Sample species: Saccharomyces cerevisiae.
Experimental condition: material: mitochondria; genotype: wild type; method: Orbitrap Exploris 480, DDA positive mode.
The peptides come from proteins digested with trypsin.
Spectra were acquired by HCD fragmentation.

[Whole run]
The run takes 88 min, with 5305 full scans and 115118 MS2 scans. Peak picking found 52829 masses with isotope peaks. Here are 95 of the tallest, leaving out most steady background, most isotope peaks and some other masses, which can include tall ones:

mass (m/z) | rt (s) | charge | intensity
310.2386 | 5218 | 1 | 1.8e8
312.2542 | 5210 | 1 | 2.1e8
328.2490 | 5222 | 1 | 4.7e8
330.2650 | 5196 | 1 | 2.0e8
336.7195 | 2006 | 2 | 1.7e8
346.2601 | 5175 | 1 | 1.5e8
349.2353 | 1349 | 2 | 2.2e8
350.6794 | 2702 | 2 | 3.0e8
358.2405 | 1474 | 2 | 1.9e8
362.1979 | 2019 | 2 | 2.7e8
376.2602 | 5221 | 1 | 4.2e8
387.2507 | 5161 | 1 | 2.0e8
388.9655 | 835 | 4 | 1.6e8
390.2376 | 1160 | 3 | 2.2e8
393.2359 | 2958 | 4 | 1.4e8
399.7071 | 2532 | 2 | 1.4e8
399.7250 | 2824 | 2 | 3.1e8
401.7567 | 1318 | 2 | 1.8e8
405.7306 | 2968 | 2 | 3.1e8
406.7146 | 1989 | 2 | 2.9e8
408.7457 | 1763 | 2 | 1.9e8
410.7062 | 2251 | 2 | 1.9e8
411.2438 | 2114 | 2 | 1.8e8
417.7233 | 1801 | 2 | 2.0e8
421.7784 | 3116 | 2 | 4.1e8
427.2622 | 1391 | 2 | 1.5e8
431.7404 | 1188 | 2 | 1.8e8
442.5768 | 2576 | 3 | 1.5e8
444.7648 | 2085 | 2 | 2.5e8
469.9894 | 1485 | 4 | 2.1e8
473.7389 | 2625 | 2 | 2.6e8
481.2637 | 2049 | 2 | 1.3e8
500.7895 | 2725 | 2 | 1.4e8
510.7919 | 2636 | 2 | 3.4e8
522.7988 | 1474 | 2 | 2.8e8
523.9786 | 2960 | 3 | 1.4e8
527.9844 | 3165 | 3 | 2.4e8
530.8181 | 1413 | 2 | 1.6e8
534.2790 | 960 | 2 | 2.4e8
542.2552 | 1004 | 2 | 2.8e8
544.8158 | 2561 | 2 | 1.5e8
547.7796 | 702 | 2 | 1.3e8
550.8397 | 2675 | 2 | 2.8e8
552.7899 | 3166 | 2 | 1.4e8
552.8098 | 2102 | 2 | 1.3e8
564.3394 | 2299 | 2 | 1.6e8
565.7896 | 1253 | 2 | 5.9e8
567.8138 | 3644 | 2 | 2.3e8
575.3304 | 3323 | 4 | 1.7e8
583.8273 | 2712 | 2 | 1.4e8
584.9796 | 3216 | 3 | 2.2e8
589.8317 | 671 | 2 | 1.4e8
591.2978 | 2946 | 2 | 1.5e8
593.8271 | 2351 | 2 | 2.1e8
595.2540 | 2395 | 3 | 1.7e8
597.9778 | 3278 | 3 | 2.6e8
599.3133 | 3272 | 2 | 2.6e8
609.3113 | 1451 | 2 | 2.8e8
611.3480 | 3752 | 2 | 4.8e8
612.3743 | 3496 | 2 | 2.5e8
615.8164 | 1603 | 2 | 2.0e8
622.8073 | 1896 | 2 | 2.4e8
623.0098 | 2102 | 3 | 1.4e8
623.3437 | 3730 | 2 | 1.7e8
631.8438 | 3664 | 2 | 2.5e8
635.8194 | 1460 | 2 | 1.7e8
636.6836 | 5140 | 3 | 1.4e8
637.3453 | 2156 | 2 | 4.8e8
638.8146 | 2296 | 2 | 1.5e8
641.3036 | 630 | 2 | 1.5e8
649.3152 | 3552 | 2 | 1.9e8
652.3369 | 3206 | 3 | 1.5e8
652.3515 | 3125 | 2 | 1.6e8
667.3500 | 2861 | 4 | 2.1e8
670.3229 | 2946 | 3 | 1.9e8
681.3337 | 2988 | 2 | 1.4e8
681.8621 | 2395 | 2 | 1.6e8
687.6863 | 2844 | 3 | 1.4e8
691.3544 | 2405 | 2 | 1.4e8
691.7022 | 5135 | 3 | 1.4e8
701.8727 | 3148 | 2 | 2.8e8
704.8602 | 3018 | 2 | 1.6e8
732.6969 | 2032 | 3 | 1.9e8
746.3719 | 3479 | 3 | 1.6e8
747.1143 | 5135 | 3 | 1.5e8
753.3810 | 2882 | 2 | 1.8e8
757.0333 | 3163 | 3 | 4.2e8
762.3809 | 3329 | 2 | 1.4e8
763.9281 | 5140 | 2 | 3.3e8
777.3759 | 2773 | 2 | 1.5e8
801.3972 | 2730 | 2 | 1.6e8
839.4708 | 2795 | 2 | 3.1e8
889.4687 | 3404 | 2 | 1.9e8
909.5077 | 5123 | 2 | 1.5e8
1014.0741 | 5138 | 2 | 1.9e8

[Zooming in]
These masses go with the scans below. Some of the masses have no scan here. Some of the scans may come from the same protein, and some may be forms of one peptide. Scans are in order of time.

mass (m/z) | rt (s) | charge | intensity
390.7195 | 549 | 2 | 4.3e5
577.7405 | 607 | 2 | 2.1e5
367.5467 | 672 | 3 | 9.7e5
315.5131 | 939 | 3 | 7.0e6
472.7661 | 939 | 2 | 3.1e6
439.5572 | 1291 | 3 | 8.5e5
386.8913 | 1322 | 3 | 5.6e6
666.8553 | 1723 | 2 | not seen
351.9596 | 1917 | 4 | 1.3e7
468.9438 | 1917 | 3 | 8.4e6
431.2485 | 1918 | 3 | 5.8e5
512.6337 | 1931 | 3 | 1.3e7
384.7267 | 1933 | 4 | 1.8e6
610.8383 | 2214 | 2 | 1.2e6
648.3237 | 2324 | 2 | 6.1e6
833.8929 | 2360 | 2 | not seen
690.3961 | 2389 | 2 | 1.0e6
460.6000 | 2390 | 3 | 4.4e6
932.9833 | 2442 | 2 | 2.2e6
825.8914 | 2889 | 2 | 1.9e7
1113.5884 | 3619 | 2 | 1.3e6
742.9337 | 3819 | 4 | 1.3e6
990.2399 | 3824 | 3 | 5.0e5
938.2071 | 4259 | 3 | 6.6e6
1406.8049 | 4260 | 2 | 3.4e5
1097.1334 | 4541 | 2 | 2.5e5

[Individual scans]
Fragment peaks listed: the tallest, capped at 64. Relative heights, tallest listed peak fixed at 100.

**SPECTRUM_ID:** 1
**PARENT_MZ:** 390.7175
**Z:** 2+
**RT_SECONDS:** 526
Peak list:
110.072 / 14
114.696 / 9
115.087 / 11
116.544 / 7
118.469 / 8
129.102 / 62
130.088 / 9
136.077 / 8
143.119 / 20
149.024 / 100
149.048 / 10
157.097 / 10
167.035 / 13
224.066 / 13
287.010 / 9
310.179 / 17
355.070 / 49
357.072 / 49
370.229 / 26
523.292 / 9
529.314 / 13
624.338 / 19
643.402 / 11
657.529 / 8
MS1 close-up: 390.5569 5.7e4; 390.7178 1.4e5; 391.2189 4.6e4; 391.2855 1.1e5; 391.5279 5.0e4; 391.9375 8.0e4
Putative IDs:
- GVTGGVYK 90%
Annotated peaks: 310.179 (y2); 523.292 (y5); 624.338 (y6); 157.097 (b2); 130.088 (y1-NH3); 129.102 (a2); 136.077 (immonium Y)

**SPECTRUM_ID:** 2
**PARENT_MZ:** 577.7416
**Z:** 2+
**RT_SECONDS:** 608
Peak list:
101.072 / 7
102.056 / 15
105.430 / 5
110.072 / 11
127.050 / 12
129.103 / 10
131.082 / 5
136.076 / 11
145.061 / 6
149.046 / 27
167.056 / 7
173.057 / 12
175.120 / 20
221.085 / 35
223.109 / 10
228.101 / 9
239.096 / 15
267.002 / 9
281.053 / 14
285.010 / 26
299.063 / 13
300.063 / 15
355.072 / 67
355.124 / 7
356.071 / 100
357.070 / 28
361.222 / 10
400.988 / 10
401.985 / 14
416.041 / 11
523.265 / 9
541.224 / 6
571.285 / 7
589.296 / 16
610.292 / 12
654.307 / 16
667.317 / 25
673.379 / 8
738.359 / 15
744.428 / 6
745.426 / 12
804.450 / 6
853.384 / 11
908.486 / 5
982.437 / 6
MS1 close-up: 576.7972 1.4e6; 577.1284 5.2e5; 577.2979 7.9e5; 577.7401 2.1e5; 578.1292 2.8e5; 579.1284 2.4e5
Putative IDs:
- GDEDAGSFSNR 99%
Annotated peaks: 175.120 (y1); 523.265 (y4); 610.292 (y5); 667.317 (y6); 738.359 (y7); 853.384 (y8); 982.437 (y9); 173.057 (b2); 145.061 (a2); 102.056 (immonium E)

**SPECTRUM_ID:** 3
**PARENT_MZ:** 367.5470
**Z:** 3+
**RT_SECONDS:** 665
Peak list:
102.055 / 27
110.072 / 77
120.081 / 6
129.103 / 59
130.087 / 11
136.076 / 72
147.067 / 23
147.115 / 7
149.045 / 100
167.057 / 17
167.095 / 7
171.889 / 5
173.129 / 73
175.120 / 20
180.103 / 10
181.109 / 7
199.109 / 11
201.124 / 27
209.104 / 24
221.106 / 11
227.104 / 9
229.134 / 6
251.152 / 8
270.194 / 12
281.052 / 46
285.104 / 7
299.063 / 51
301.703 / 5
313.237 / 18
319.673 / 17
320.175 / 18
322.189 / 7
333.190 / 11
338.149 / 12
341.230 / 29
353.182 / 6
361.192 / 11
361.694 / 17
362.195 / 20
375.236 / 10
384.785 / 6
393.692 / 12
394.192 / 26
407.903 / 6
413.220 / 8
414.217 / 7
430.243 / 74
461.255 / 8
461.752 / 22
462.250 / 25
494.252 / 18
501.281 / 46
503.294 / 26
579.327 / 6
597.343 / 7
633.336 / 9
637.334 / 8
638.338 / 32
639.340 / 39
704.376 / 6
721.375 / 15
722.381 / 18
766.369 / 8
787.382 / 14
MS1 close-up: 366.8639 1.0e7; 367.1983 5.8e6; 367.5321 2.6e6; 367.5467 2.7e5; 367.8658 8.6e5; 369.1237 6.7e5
Putative IDs:
- RLAYEAHLK 98%
Annotated peaks: 147.115 (y1); 597.343 (y5); 270.194 (b2); 341.230 (b3); 633.336 (b5); 704.376 (b6); 129.103 (y1-H2O); 130.087 (y1-NH3); 579.327 (y5-H2O); 313.237 (a3); 102.055 (immonium E); 110.072 (immonium H); 136.076 (immonium Y)

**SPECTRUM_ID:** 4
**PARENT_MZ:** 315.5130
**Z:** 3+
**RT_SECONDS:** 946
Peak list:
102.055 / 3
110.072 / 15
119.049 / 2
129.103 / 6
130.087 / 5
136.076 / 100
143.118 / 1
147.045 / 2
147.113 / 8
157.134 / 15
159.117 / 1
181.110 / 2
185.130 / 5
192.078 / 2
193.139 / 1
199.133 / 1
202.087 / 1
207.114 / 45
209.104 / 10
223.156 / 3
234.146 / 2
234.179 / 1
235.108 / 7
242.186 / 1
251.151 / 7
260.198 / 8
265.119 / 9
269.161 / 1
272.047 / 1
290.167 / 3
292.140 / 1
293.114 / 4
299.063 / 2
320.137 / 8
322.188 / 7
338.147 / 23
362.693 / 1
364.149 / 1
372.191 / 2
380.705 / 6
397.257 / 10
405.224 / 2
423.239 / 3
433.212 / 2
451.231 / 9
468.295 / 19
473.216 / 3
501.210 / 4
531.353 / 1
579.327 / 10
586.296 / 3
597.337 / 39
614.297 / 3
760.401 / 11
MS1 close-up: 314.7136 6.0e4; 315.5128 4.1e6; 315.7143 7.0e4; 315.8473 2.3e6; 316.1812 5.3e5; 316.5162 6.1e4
Against scan 3, the neutral mass is about 156.10 Da lighter. The peaks in common include scan 3's y1 and y5. Moved by the same mass: that scan's b3 to 185.130 (b2 here).
Putative IDs:
- LAYEAHLK 99%
Annotated peaks: 147.113 (y1); 260.198 (y2); 397.257 (y3); 199.133 (y3++); 468.295 (y4); 597.337 (y5); 760.401 (y6); 380.705 (y6++); 185.130 (b2); 129.103 (y1-H2O); 130.087 (y1-NH3); 242.186 (y2-H2O); 579.327 (y5-H2O); 290.167 (y5-H2O++); 372.191 (y6-NH3++); 157.134 (a2); 181.110 (internal AH-CO); 207.114 (internal AY-CO); 209.104 (internal AH); 223.156 (internal HL-CO); 235.108 (internal AY); 251.151 (internal HL); 265.119 (internal YE-CO); 293.114 (internal YE); 320.137 (internal EAH-H2O); 322.188 (internal AHL); 338.147 (internal EAH); 364.149 (internal AYE); 451.231 (internal EAHL); 501.210 (internal YEAH); 102.055 (immonium E); 110.072 (immonium H); 136.076 (immonium Y)

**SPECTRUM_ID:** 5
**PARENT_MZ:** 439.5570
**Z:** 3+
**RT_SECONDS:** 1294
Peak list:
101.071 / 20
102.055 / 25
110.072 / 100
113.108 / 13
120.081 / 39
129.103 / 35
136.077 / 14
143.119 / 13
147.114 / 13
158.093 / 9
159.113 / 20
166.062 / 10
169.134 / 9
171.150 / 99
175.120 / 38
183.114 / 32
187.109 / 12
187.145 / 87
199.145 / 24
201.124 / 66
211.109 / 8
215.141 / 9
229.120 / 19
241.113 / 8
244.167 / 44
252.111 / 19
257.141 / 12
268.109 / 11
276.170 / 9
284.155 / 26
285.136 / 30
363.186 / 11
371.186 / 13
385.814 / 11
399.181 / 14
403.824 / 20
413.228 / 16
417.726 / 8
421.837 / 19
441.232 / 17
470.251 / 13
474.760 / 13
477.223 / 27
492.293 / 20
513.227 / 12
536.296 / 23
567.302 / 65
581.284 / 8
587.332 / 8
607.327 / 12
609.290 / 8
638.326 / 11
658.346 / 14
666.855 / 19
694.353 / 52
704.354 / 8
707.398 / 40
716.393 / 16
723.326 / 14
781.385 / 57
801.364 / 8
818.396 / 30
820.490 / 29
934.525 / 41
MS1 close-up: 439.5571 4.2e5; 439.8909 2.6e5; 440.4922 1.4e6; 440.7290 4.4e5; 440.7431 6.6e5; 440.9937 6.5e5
Putative IDs:
- TIFHNQVNMGR 99%
Annotated peaks: 175.120 (y1); 363.186 (y3); 477.223 (y4); 704.354 (y6); 818.396 (y7); 215.141 (b2); 371.186 (b6++); 158.093 (y1-NH3); 801.364 (y7-NH3); 187.145 (a2); 399.181 (internal FHN); 101.071 (immonium Q); 110.072 (immonium H); 120.081 (immonium F)

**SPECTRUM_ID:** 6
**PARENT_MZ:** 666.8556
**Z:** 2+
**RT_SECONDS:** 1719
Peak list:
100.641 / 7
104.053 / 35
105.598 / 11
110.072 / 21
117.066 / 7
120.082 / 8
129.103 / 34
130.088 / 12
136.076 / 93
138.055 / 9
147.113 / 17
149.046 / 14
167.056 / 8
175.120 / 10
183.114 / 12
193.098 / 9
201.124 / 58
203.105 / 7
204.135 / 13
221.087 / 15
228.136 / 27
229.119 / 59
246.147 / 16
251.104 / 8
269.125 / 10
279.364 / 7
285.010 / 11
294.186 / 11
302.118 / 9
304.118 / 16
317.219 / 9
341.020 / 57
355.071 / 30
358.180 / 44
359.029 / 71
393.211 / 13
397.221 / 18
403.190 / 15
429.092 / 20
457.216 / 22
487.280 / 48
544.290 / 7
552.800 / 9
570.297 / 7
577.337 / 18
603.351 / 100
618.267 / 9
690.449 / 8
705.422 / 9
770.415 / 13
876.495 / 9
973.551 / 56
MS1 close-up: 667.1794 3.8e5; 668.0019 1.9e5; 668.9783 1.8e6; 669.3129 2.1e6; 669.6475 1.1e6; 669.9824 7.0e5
Putative IDs:
- DLMPGNKPYIGK 99%
Annotated peaks: 147.113 (y1); 204.135 (y2); 317.219 (y3); 577.337 (y5); 876.495 (y8); 973.551 (y9); 487.280 (y9++); 552.800 (y10++); 229.119 (b2); 457.216 (b4); 129.103 (y1-H2O); 130.088 (y1-NH3); 544.290 (y10-NH3++); 201.124 (a2); 269.125 (internal PGN); 397.221 (internal PGNK); 104.053 (immonium M); 136.076 (immonium Y)

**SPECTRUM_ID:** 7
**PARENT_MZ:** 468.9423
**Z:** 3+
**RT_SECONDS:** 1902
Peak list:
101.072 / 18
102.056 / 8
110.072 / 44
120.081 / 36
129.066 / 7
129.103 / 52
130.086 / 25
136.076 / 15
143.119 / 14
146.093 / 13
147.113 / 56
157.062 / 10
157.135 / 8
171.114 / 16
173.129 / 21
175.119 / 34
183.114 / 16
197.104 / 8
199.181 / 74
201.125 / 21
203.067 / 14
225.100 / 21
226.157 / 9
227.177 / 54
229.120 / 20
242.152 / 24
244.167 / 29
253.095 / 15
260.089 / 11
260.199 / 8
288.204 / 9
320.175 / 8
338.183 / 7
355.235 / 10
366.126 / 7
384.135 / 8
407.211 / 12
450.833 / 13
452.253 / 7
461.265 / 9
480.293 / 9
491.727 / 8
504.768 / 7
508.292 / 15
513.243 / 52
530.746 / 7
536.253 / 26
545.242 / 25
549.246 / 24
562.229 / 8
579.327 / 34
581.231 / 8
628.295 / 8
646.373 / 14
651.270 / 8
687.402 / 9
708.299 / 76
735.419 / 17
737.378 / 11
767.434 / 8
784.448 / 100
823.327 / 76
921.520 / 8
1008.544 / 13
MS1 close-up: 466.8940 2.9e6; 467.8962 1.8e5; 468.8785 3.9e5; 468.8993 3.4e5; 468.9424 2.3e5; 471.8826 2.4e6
Putative IDs:
- IGIISHPYIHVR 99%
Annotated peaks: 175.119 (y1); 687.402 (y5); 784.448 (y6); 921.520 (y7); 461.265 (y7++); 1008.544 (y8); 504.768 (y8++); 646.373 (y11++); 171.114 (b2); 767.434 (y6-NH3); 143.119 (a2); 320.175 (internal ISH-H2O); 338.183 (internal ISH); 110.072 (immonium H); 136.076 (immonium Y)

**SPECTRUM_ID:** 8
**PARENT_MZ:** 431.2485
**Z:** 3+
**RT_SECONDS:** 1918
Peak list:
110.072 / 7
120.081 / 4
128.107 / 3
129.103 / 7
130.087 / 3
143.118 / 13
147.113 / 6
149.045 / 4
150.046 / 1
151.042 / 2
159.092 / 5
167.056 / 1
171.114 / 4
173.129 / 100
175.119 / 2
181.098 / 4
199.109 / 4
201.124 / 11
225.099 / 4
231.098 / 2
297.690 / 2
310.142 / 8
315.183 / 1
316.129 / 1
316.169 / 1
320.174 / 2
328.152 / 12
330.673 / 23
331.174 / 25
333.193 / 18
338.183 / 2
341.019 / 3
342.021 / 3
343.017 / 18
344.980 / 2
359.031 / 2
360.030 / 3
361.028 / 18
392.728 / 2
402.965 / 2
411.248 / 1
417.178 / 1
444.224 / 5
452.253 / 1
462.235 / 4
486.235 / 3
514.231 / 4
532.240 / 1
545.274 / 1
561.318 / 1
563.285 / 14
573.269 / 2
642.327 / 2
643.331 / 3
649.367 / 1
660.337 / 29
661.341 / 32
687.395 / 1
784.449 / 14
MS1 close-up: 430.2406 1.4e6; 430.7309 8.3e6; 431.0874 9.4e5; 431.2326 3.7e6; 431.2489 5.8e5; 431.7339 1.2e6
Relative to scan 7, the neutral mass is about 113.08 Da lighter. The peaks in common include scan 7's y1, y5 and y6.
Putative IDs:
- GIISHPYIHVR 65%
Annotated peaks: 175.119 (y1); 411.248 (y3); 687.395 (y5); 784.449 (y6); 392.728 (y6++); 561.318 (y9++); 171.114 (b2); 143.118 (a2); 110.072 (immonium H)

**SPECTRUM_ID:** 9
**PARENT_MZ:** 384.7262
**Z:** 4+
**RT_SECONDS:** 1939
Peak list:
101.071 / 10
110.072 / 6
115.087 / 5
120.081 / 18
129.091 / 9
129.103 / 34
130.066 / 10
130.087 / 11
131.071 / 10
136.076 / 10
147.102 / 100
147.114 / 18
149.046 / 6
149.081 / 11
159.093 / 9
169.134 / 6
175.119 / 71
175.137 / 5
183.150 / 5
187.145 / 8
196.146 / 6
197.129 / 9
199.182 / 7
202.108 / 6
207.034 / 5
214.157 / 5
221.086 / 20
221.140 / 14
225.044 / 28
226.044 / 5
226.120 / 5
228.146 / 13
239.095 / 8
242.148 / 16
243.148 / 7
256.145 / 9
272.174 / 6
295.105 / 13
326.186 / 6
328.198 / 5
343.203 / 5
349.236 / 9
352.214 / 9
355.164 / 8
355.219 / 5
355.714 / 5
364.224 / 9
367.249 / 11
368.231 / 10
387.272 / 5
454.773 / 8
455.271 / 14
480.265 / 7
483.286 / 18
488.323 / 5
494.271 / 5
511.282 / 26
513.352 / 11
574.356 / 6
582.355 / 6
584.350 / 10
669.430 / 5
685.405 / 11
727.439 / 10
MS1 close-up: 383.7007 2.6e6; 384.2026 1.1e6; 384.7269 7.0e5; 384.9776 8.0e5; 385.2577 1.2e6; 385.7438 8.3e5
Putative IDs:
- RAPWVQLGDKPIR 90%
Annotated peaks: 175.119 (y1); 513.352 (y4); 685.405 (y6); 343.203 (y6++); 228.146 (b2); 511.282 (b4); 256.145 (b4++); 367.249 (y3-H2O); 368.231 (y3-NH3); 454.773 (y8-H2O++); 483.286 (a4); 101.071 (immonium Q); 159.093 (immonium W)

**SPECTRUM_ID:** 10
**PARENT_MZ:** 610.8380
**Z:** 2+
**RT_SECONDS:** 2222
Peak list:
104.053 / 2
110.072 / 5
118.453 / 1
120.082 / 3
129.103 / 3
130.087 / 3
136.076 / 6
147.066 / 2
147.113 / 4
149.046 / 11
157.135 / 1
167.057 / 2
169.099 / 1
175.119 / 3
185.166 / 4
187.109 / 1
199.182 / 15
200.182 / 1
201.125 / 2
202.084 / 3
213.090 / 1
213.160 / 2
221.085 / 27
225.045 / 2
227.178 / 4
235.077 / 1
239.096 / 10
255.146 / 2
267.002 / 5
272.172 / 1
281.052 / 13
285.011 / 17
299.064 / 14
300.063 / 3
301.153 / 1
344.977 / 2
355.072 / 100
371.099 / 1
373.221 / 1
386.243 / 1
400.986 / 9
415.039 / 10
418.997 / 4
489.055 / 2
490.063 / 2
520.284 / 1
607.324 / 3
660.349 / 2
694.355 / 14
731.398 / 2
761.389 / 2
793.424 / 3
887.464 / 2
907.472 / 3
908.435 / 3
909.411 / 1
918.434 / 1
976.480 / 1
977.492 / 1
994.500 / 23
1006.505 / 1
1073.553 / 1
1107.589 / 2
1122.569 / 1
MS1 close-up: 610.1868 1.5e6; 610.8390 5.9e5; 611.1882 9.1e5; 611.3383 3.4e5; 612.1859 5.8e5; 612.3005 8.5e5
Putative IDs:
- IISNVSSFTPR 99%
Annotated peaks: 175.119 (y1); 272.172 (y2); 373.221 (y3); 520.284 (y4); 607.324 (y5); 694.355 (y6); 793.424 (y7); 907.472 (y8); 994.500 (y9); 1107.589 (y10); 227.178 (b2); 255.146 (y2-NH3); 976.480 (y9-H2O); 199.182 (a2); 301.153 (internal SNV); 120.082 (immonium F); 200.182 (a2 13C)

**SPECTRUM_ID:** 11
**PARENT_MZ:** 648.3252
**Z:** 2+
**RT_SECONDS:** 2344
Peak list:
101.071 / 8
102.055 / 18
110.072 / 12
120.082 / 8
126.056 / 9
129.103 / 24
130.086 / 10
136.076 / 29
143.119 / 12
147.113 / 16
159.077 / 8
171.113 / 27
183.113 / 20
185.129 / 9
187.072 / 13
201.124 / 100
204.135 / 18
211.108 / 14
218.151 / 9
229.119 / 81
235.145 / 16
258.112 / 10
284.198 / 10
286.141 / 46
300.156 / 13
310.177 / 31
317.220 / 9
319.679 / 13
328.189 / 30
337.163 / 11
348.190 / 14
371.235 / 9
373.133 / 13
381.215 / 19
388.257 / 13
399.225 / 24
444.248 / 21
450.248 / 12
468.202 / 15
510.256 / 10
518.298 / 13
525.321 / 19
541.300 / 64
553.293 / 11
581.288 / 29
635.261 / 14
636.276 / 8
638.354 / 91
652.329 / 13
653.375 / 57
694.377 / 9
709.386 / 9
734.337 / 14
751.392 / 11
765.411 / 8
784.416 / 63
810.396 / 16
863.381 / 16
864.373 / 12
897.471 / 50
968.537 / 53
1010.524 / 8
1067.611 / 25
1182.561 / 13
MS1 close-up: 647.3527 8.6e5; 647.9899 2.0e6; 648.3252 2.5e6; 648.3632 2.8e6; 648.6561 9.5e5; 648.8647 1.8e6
Putative IDs:
- LGDLSYEGLSNK 90%
Annotated peaks: 147.113 (y1); 348.190 (y3); 518.298 (y5); 810.396 (y7); 1010.524 (y9); 1182.561 (y11); 171.113 (b2); 286.141 (b3); 399.225 (b4); 129.103 (y1-H2O); 130.086 (y1-NH3); 444.248 (y4-NH3); 381.215 (b4-H2O); 143.119 (a2); 102.055 (immonium E); 136.076 (immonium Y)

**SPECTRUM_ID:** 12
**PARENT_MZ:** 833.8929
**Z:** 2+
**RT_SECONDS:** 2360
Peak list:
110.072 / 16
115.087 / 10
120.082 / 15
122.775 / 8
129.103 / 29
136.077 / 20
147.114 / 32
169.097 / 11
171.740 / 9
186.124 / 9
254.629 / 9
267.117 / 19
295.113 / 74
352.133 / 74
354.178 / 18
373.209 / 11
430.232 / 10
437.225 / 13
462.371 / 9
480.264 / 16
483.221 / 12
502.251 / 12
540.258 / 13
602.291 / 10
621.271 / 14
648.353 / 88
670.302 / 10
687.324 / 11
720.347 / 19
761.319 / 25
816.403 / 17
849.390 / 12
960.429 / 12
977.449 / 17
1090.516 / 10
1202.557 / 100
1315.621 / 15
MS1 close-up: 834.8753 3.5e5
Putative IDs:
- M[Oxidation]FGLPQQEVSEEEK 99%
Annotated peaks: 147.114 (y1); 621.271 (y5); 720.347 (y6); 849.390 (y7); 977.449 (y8); 1202.557 (y10); 1315.621 (y11); 295.113 (b2); 352.133 (b3); 129.103 (y1-H2O); 960.429 (y8-NH3); 267.117 (a2); 354.178 (internal PQQ); 483.221 (internal PQQE); 120.082 (immonium F)

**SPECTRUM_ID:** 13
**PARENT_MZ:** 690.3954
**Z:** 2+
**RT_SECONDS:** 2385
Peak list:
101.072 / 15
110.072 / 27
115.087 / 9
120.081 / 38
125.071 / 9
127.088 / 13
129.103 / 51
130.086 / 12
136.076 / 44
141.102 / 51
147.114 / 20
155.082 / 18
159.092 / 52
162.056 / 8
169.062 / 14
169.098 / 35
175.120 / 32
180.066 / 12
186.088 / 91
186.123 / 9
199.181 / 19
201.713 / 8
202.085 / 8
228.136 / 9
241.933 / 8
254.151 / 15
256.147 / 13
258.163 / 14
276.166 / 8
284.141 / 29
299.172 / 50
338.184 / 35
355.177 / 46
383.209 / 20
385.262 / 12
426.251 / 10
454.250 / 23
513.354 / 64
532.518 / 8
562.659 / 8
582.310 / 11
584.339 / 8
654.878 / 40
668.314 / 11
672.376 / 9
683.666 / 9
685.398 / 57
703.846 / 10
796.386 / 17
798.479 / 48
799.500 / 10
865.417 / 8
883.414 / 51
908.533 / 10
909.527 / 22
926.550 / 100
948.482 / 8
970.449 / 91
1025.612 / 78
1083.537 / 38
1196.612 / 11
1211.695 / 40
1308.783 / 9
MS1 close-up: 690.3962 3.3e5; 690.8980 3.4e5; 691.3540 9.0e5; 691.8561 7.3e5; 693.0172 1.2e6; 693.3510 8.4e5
Relative to scan 9, the neutral mass is about 156.10 Da lighter. Shared peaks include that scan's y1, y4 and y6. Shifted by that mass: scan 9's b4 to 355.177 (b3 here).
Putative IDs:
- APWVQLGDKPIR 99%
Annotated peaks: 175.120 (y1); 385.262 (y3); 513.354 (y4); 685.398 (y6); 798.479 (y7); 926.550 (y8); 1025.612 (y9); 1211.695 (y10); 654.878 (y11++); 169.098 (b2); 355.177 (b3); 454.250 (b4); 582.310 (b5); 908.533 (y8-H2O); 909.527 (y8-NH3); 141.102 (a2); 426.251 (a4); 228.136 (internal VQ); 256.147 (internal PW-CO); 284.141 (internal PW); 383.209 (internal PWV); 101.072 (immonium Q); 159.092 (immonium W)
Probably co-isolated: ANLLSSSNFEATK, charge 2, m/z 691.35; its peaks: 147.114 (y1); 186.088 (b2); 299.172 (b3); 796.386 (y7); 883.414 (y8); 970.449 (y9); 1083.537 (y10)

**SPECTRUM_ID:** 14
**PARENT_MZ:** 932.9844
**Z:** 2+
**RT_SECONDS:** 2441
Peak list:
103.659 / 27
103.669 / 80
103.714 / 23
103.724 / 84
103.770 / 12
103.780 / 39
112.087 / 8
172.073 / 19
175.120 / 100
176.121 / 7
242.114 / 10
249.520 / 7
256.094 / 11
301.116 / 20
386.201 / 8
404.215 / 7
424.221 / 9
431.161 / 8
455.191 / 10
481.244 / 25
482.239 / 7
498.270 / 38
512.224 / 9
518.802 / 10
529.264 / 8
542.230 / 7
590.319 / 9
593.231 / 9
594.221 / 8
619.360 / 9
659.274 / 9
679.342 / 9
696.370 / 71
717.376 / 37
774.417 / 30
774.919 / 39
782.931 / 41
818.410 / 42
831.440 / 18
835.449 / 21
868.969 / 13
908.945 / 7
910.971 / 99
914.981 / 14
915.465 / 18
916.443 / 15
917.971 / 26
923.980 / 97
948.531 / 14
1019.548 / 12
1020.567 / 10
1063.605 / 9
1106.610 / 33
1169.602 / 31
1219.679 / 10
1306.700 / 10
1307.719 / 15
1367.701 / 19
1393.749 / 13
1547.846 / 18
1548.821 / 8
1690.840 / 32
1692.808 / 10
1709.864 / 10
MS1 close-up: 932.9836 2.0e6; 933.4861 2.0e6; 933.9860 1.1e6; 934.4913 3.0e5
Putative IDs:
- [Acetyl]-SGNPGSSLSALRPTPPER 90%
Annotated peaks: 175.120 (y1); 498.270 (y4); 696.370 (y6); 518.802 (y9++); 782.931 (y15++); 301.116 (b3); 455.191 (b5); 542.230 (b6); 1169.602 (b12); 1367.701 (b14); 1690.840 (b17); 481.244 (y4-NH3); 679.342 (y6-NH3); 835.449 (y7-NH3); 948.531 (y8-NH3); 1106.610 (y10-NH3); 1219.679 (y11-NH3); 1393.749 (y13-NH3); 774.417 (y15-NH3++); 831.440 (y16-NH3++); 923.980 (precursor-H2O++); 172.073 (internal GN); 242.114 (internal PGS); 529.264 (internal PGSSLS); 112.087 (immonium R-NH3); 176.121 (y1 13C); 774.919 (y15-NH3++ 13C)

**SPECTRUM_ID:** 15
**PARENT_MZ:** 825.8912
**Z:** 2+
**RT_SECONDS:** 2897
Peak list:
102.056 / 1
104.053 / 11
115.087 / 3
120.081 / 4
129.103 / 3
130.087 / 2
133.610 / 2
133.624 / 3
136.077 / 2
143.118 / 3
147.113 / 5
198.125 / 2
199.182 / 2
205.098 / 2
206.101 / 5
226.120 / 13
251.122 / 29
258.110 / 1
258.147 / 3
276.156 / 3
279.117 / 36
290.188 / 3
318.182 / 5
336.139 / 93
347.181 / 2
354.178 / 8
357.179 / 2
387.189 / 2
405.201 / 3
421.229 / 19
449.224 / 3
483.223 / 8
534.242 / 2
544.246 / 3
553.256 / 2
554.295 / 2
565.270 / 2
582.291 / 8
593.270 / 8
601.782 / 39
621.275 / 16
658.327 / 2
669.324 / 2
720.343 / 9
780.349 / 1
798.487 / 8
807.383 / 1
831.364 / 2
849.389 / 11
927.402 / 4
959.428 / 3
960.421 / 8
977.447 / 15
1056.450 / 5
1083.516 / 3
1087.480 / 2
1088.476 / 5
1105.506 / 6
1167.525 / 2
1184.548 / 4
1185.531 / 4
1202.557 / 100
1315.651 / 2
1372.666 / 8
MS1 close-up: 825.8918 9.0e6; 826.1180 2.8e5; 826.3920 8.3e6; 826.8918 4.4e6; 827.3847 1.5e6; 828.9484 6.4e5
Against scan 12, the neutral mass is about 16.00 Da lighter. Shared peaks include that scan's y1, y5, y6, y7, y8 and y10. Shifted by that mass: scan 12's b2 to 279.117, b3 to 336.139.
Putative IDs:
- MFGLPQQEVSEEEK 99%
Annotated peaks: 147.113 (y1); 276.156 (y2); 405.201 (y3); 534.242 (y4); 621.275 (y5); 720.343 (y6); 849.389 (y7); 977.447 (y8); 1105.506 (y9); 553.256 (y9++); 1202.557 (y10); 601.782 (y10++); 1315.651 (y11); 658.327 (y11++); 1372.666 (y12); 279.117 (b2); 336.139 (b3); 449.224 (b4); 129.103 (y1-H2O); 130.087 (y1-NH3); 258.147 (y2-H2O); 387.189 (y3-H2O); 959.428 (y8-H2O); 960.421 (y8-NH3); 1088.476 (y9-NH3); 544.246 (y9-H2O++); 1184.548 (y10-H2O); 1185.531 (y10-NH3); 593.270 (y10-NH3++); 251.122 (a2); 421.229 (a4); 198.125 (internal PQ-CO); 205.098 (internal FG); 226.120 (internal PQ); 258.110 (internal QE); 318.182 (internal FGL); 354.178 (internal PQQ); 357.179 (internal QEV); 483.223 (internal PQQE); 582.291 (internal PQQEV); 669.324 (internal PQQEVS); 102.056 (immonium E); 104.053 (immonium M); 120.081 (immonium F)

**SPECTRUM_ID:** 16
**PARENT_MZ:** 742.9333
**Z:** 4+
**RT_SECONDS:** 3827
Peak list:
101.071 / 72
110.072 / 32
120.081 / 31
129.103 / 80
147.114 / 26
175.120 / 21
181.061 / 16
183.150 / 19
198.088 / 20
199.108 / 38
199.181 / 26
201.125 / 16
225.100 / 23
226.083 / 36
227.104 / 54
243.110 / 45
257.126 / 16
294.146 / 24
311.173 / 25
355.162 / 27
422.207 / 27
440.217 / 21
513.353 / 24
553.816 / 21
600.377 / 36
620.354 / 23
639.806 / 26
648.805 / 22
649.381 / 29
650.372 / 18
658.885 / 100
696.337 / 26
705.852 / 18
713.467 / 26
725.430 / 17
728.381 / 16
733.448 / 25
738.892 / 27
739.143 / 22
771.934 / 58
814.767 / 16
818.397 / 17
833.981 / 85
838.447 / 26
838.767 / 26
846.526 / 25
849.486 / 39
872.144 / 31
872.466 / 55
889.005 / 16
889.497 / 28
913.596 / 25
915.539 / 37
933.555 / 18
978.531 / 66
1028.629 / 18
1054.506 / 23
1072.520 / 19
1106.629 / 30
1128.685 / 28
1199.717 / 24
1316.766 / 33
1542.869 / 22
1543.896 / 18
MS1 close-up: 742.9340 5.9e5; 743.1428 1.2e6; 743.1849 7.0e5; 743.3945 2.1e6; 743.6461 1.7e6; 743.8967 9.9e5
Putative IDs:
- LLQQHIISLQQPEQLASQSLLSPLKR 99%
Annotated peaks: 175.120 (y1); 513.353 (y4); 600.377 (y5); 713.467 (y6); 913.596 (y8); 1128.685 (y10); 1199.717 (y11); 833.981 (y15++); 620.354 (b5); 733.448 (b6); 846.526 (b7); 933.555 (b8); 889.005 (y16-H2O++); 889.497 (y16-NH3++); 915.539 (b8-H2O); 1028.629 (b9-H2O); 199.181 (a2); 355.162 (internal QPE); 101.071 (immonium Q); 110.072 (immonium H)

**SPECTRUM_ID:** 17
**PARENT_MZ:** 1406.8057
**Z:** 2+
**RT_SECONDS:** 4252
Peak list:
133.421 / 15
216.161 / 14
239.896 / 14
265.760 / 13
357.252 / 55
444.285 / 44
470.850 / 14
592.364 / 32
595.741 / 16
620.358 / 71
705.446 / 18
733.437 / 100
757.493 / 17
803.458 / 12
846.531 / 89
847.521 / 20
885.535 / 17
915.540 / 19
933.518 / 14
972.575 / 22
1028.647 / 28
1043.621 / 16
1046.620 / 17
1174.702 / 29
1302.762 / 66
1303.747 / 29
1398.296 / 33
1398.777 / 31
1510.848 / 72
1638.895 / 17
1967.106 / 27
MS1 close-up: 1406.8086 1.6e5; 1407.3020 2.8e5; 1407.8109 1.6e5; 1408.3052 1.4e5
Relative to scan 16, the neutral mass is about 156.11 Da lighter. The peaks in common include scan 16's b5, b6 and b7. Moved by the same mass: scan 16's y4 to 357.252 (y3 here), y8 to 757.493 (y7 here), y10 to 972.575 (y9 here), y11 to 1043.621 (y10 here).
Putative IDs:
- LLQQHIISLQQPEQLASQSLLSPLK 99%
Annotated peaks: 357.252 (y3); 444.285 (y4); 757.493 (y7); 885.535 (y8); 972.575 (y9); 1043.621 (y10); 1510.848 (y14); 1638.895 (y15); 1967.106 (y18); 620.358 (b5); 733.437 (b6); 846.531 (b7); 1046.620 (b9); 1174.702 (b10); 1302.762 (b11); 915.540 (b8-H2O); 1028.647 (b9-H2O); 592.364 (a5); 705.446 (a6); 1398.296 (precursor-NH3++)

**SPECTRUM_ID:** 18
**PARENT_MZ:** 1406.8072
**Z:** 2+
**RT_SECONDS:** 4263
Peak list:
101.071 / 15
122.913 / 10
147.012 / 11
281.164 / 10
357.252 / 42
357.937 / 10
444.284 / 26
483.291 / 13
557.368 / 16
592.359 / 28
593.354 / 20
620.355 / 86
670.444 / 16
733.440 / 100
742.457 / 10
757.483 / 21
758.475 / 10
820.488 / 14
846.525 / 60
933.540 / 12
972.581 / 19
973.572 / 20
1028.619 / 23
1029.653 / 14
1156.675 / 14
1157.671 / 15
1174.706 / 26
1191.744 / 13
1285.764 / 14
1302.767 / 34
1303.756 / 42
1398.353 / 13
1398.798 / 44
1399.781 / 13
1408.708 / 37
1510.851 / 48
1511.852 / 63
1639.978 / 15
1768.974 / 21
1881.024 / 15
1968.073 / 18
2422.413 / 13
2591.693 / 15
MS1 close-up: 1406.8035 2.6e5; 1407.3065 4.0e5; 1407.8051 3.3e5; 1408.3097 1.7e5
Same precursor as scan 17 and at about the same time. Shared peaks include that scan's b7, b10, b11, y3, y4, y7, y9 and y14.
Putative IDs:
- LLQQHIISLQQPEQLASQSLLSPLK 99%
Annotated peaks: 357.252 (y3); 444.284 (y4); 557.368 (y5); 670.444 (y6); 757.483 (y7); 972.581 (y9); 1156.675 (y11); 1510.851 (y14); 483.291 (b4); 620.355 (b5); 733.440 (b6); 846.525 (b7); 933.540 (b8); 1174.706 (b10); 1302.767 (b11); 1399.781 (b12); 1028.619 (b9-H2O); 1157.671 (b10-NH3); 1511.852 (b13-NH3); 592.359 (a5); 101.071 (immonium Q)

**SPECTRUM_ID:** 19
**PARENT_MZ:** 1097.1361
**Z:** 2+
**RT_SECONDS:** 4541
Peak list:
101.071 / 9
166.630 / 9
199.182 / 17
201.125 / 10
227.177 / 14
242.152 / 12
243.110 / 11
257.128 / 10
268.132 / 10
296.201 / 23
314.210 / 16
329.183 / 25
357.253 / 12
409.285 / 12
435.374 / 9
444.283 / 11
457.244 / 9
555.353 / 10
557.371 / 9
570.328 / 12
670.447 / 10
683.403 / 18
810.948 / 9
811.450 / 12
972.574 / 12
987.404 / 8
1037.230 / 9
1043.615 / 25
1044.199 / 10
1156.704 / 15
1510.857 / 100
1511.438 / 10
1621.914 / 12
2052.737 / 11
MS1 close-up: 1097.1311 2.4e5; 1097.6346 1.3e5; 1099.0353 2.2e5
Compared with scan 17, the neutral mass is about 619.34 Da lighter. Shared peaks include scan 17's y3, y4, y9, y10 and y14. Moved by the same mass: scan 17's b10 to 555.353 (b5 here).
Putative IDs:
- IISLQQPEQLASQSLLSPLK 99%
Annotated peaks: 357.253 (y3); 444.283 (y4); 557.371 (y5); 670.447 (y6); 972.574 (y9); 1043.615 (y10); 1156.704 (y11); 1510.857 (y14); 227.177 (b2); 314.210 (b3); 555.353 (b5); 683.403 (b6); 1621.914 (y15-NH3); 810.948 (y15-H2O++); 811.450 (y15-NH3++); 296.201 (b3-H2O); 409.285 (b4-H2O); 199.182 (a2); 201.125 (internal IS); 242.152 (internal LQ); 257.128 (internal QQ); 329.183 (internal SLQ); 457.244 (internal SLQQ); 101.071 (immonium Q)

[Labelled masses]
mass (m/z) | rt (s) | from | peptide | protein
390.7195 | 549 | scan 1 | GVTGGVYK | MRPL22
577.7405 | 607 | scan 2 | GDEDAGSFSNR | MRPL22
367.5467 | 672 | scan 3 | RLAYEAHLK | MRPL22
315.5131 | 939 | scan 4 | LAYEAHLK | MRPL22
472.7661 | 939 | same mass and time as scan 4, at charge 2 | LAYEAHLK | MRPL22
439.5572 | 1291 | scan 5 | TIFHNQVNMGR | MTG1
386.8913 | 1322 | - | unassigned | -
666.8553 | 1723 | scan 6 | DLMPGNKPYIGK | MTG1
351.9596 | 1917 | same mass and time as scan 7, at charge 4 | IGIISHPYIHVR | MRPL22
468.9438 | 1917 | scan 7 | IGIISHPYIHVR | MRPL22
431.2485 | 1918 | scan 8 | GIISHPYIHVR (uncertain) | MRPL22, if the peptide is right
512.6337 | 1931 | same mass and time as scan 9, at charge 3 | RAPWVQLGDKPIR | MRPL22
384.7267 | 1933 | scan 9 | RAPWVQLGDKPIR | MRPL22
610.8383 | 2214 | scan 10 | IISNVSSFTPR | MTG1
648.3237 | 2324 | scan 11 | LGDLSYEGLSNK | MTG1
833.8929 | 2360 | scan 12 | M[Oxidation]FGLPQQEVSEEEK | TOM5
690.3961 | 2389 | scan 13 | APWVQLGDKPIR | MRPL22
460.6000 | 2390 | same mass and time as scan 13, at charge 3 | APWVQLGDKPIR | MRPL22
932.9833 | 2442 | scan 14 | [Acetyl]-SGNPGSSLSALRPTPPER | COX19
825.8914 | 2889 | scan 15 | MFGLPQQEVSEEEK | TOM5
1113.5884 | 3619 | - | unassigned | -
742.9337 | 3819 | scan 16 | LLQQHIISLQQPEQLASQSLLSPLKR | MRPL22
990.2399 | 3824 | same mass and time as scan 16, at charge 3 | LLQQHIISLQQPEQLASQSLLSPLKR | MRPL22
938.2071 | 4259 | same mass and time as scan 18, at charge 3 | LLQQHIISLQQPEQLASQSLLSPLK | MRPL22
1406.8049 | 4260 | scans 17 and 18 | LLQQHIISLQQPEQLASQSLLSPLK | MRPL22
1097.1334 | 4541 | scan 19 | IISLQQPEQLASQSLLSPLK | MRPL22

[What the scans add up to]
- Scans 1, 2, 3, 4, 7, 9, 13, 16, 17, 18 and 19: 10 peptides of Large ribosomal subunit protein uL22m (MRPL22, P53881). These scans cover residues 57-67, 93-118, 253-264, 276-284 and 288-308 of its 309 residues. Scan 8 may belong here too.
- Scans 5, 6, 10 and 11: 4 peptides of Mitochondrial GTPase 1 (MTG1, Q03151). These scans cover residues 11-21, 92-103, 172-182 and 347-358 of its 367 residues.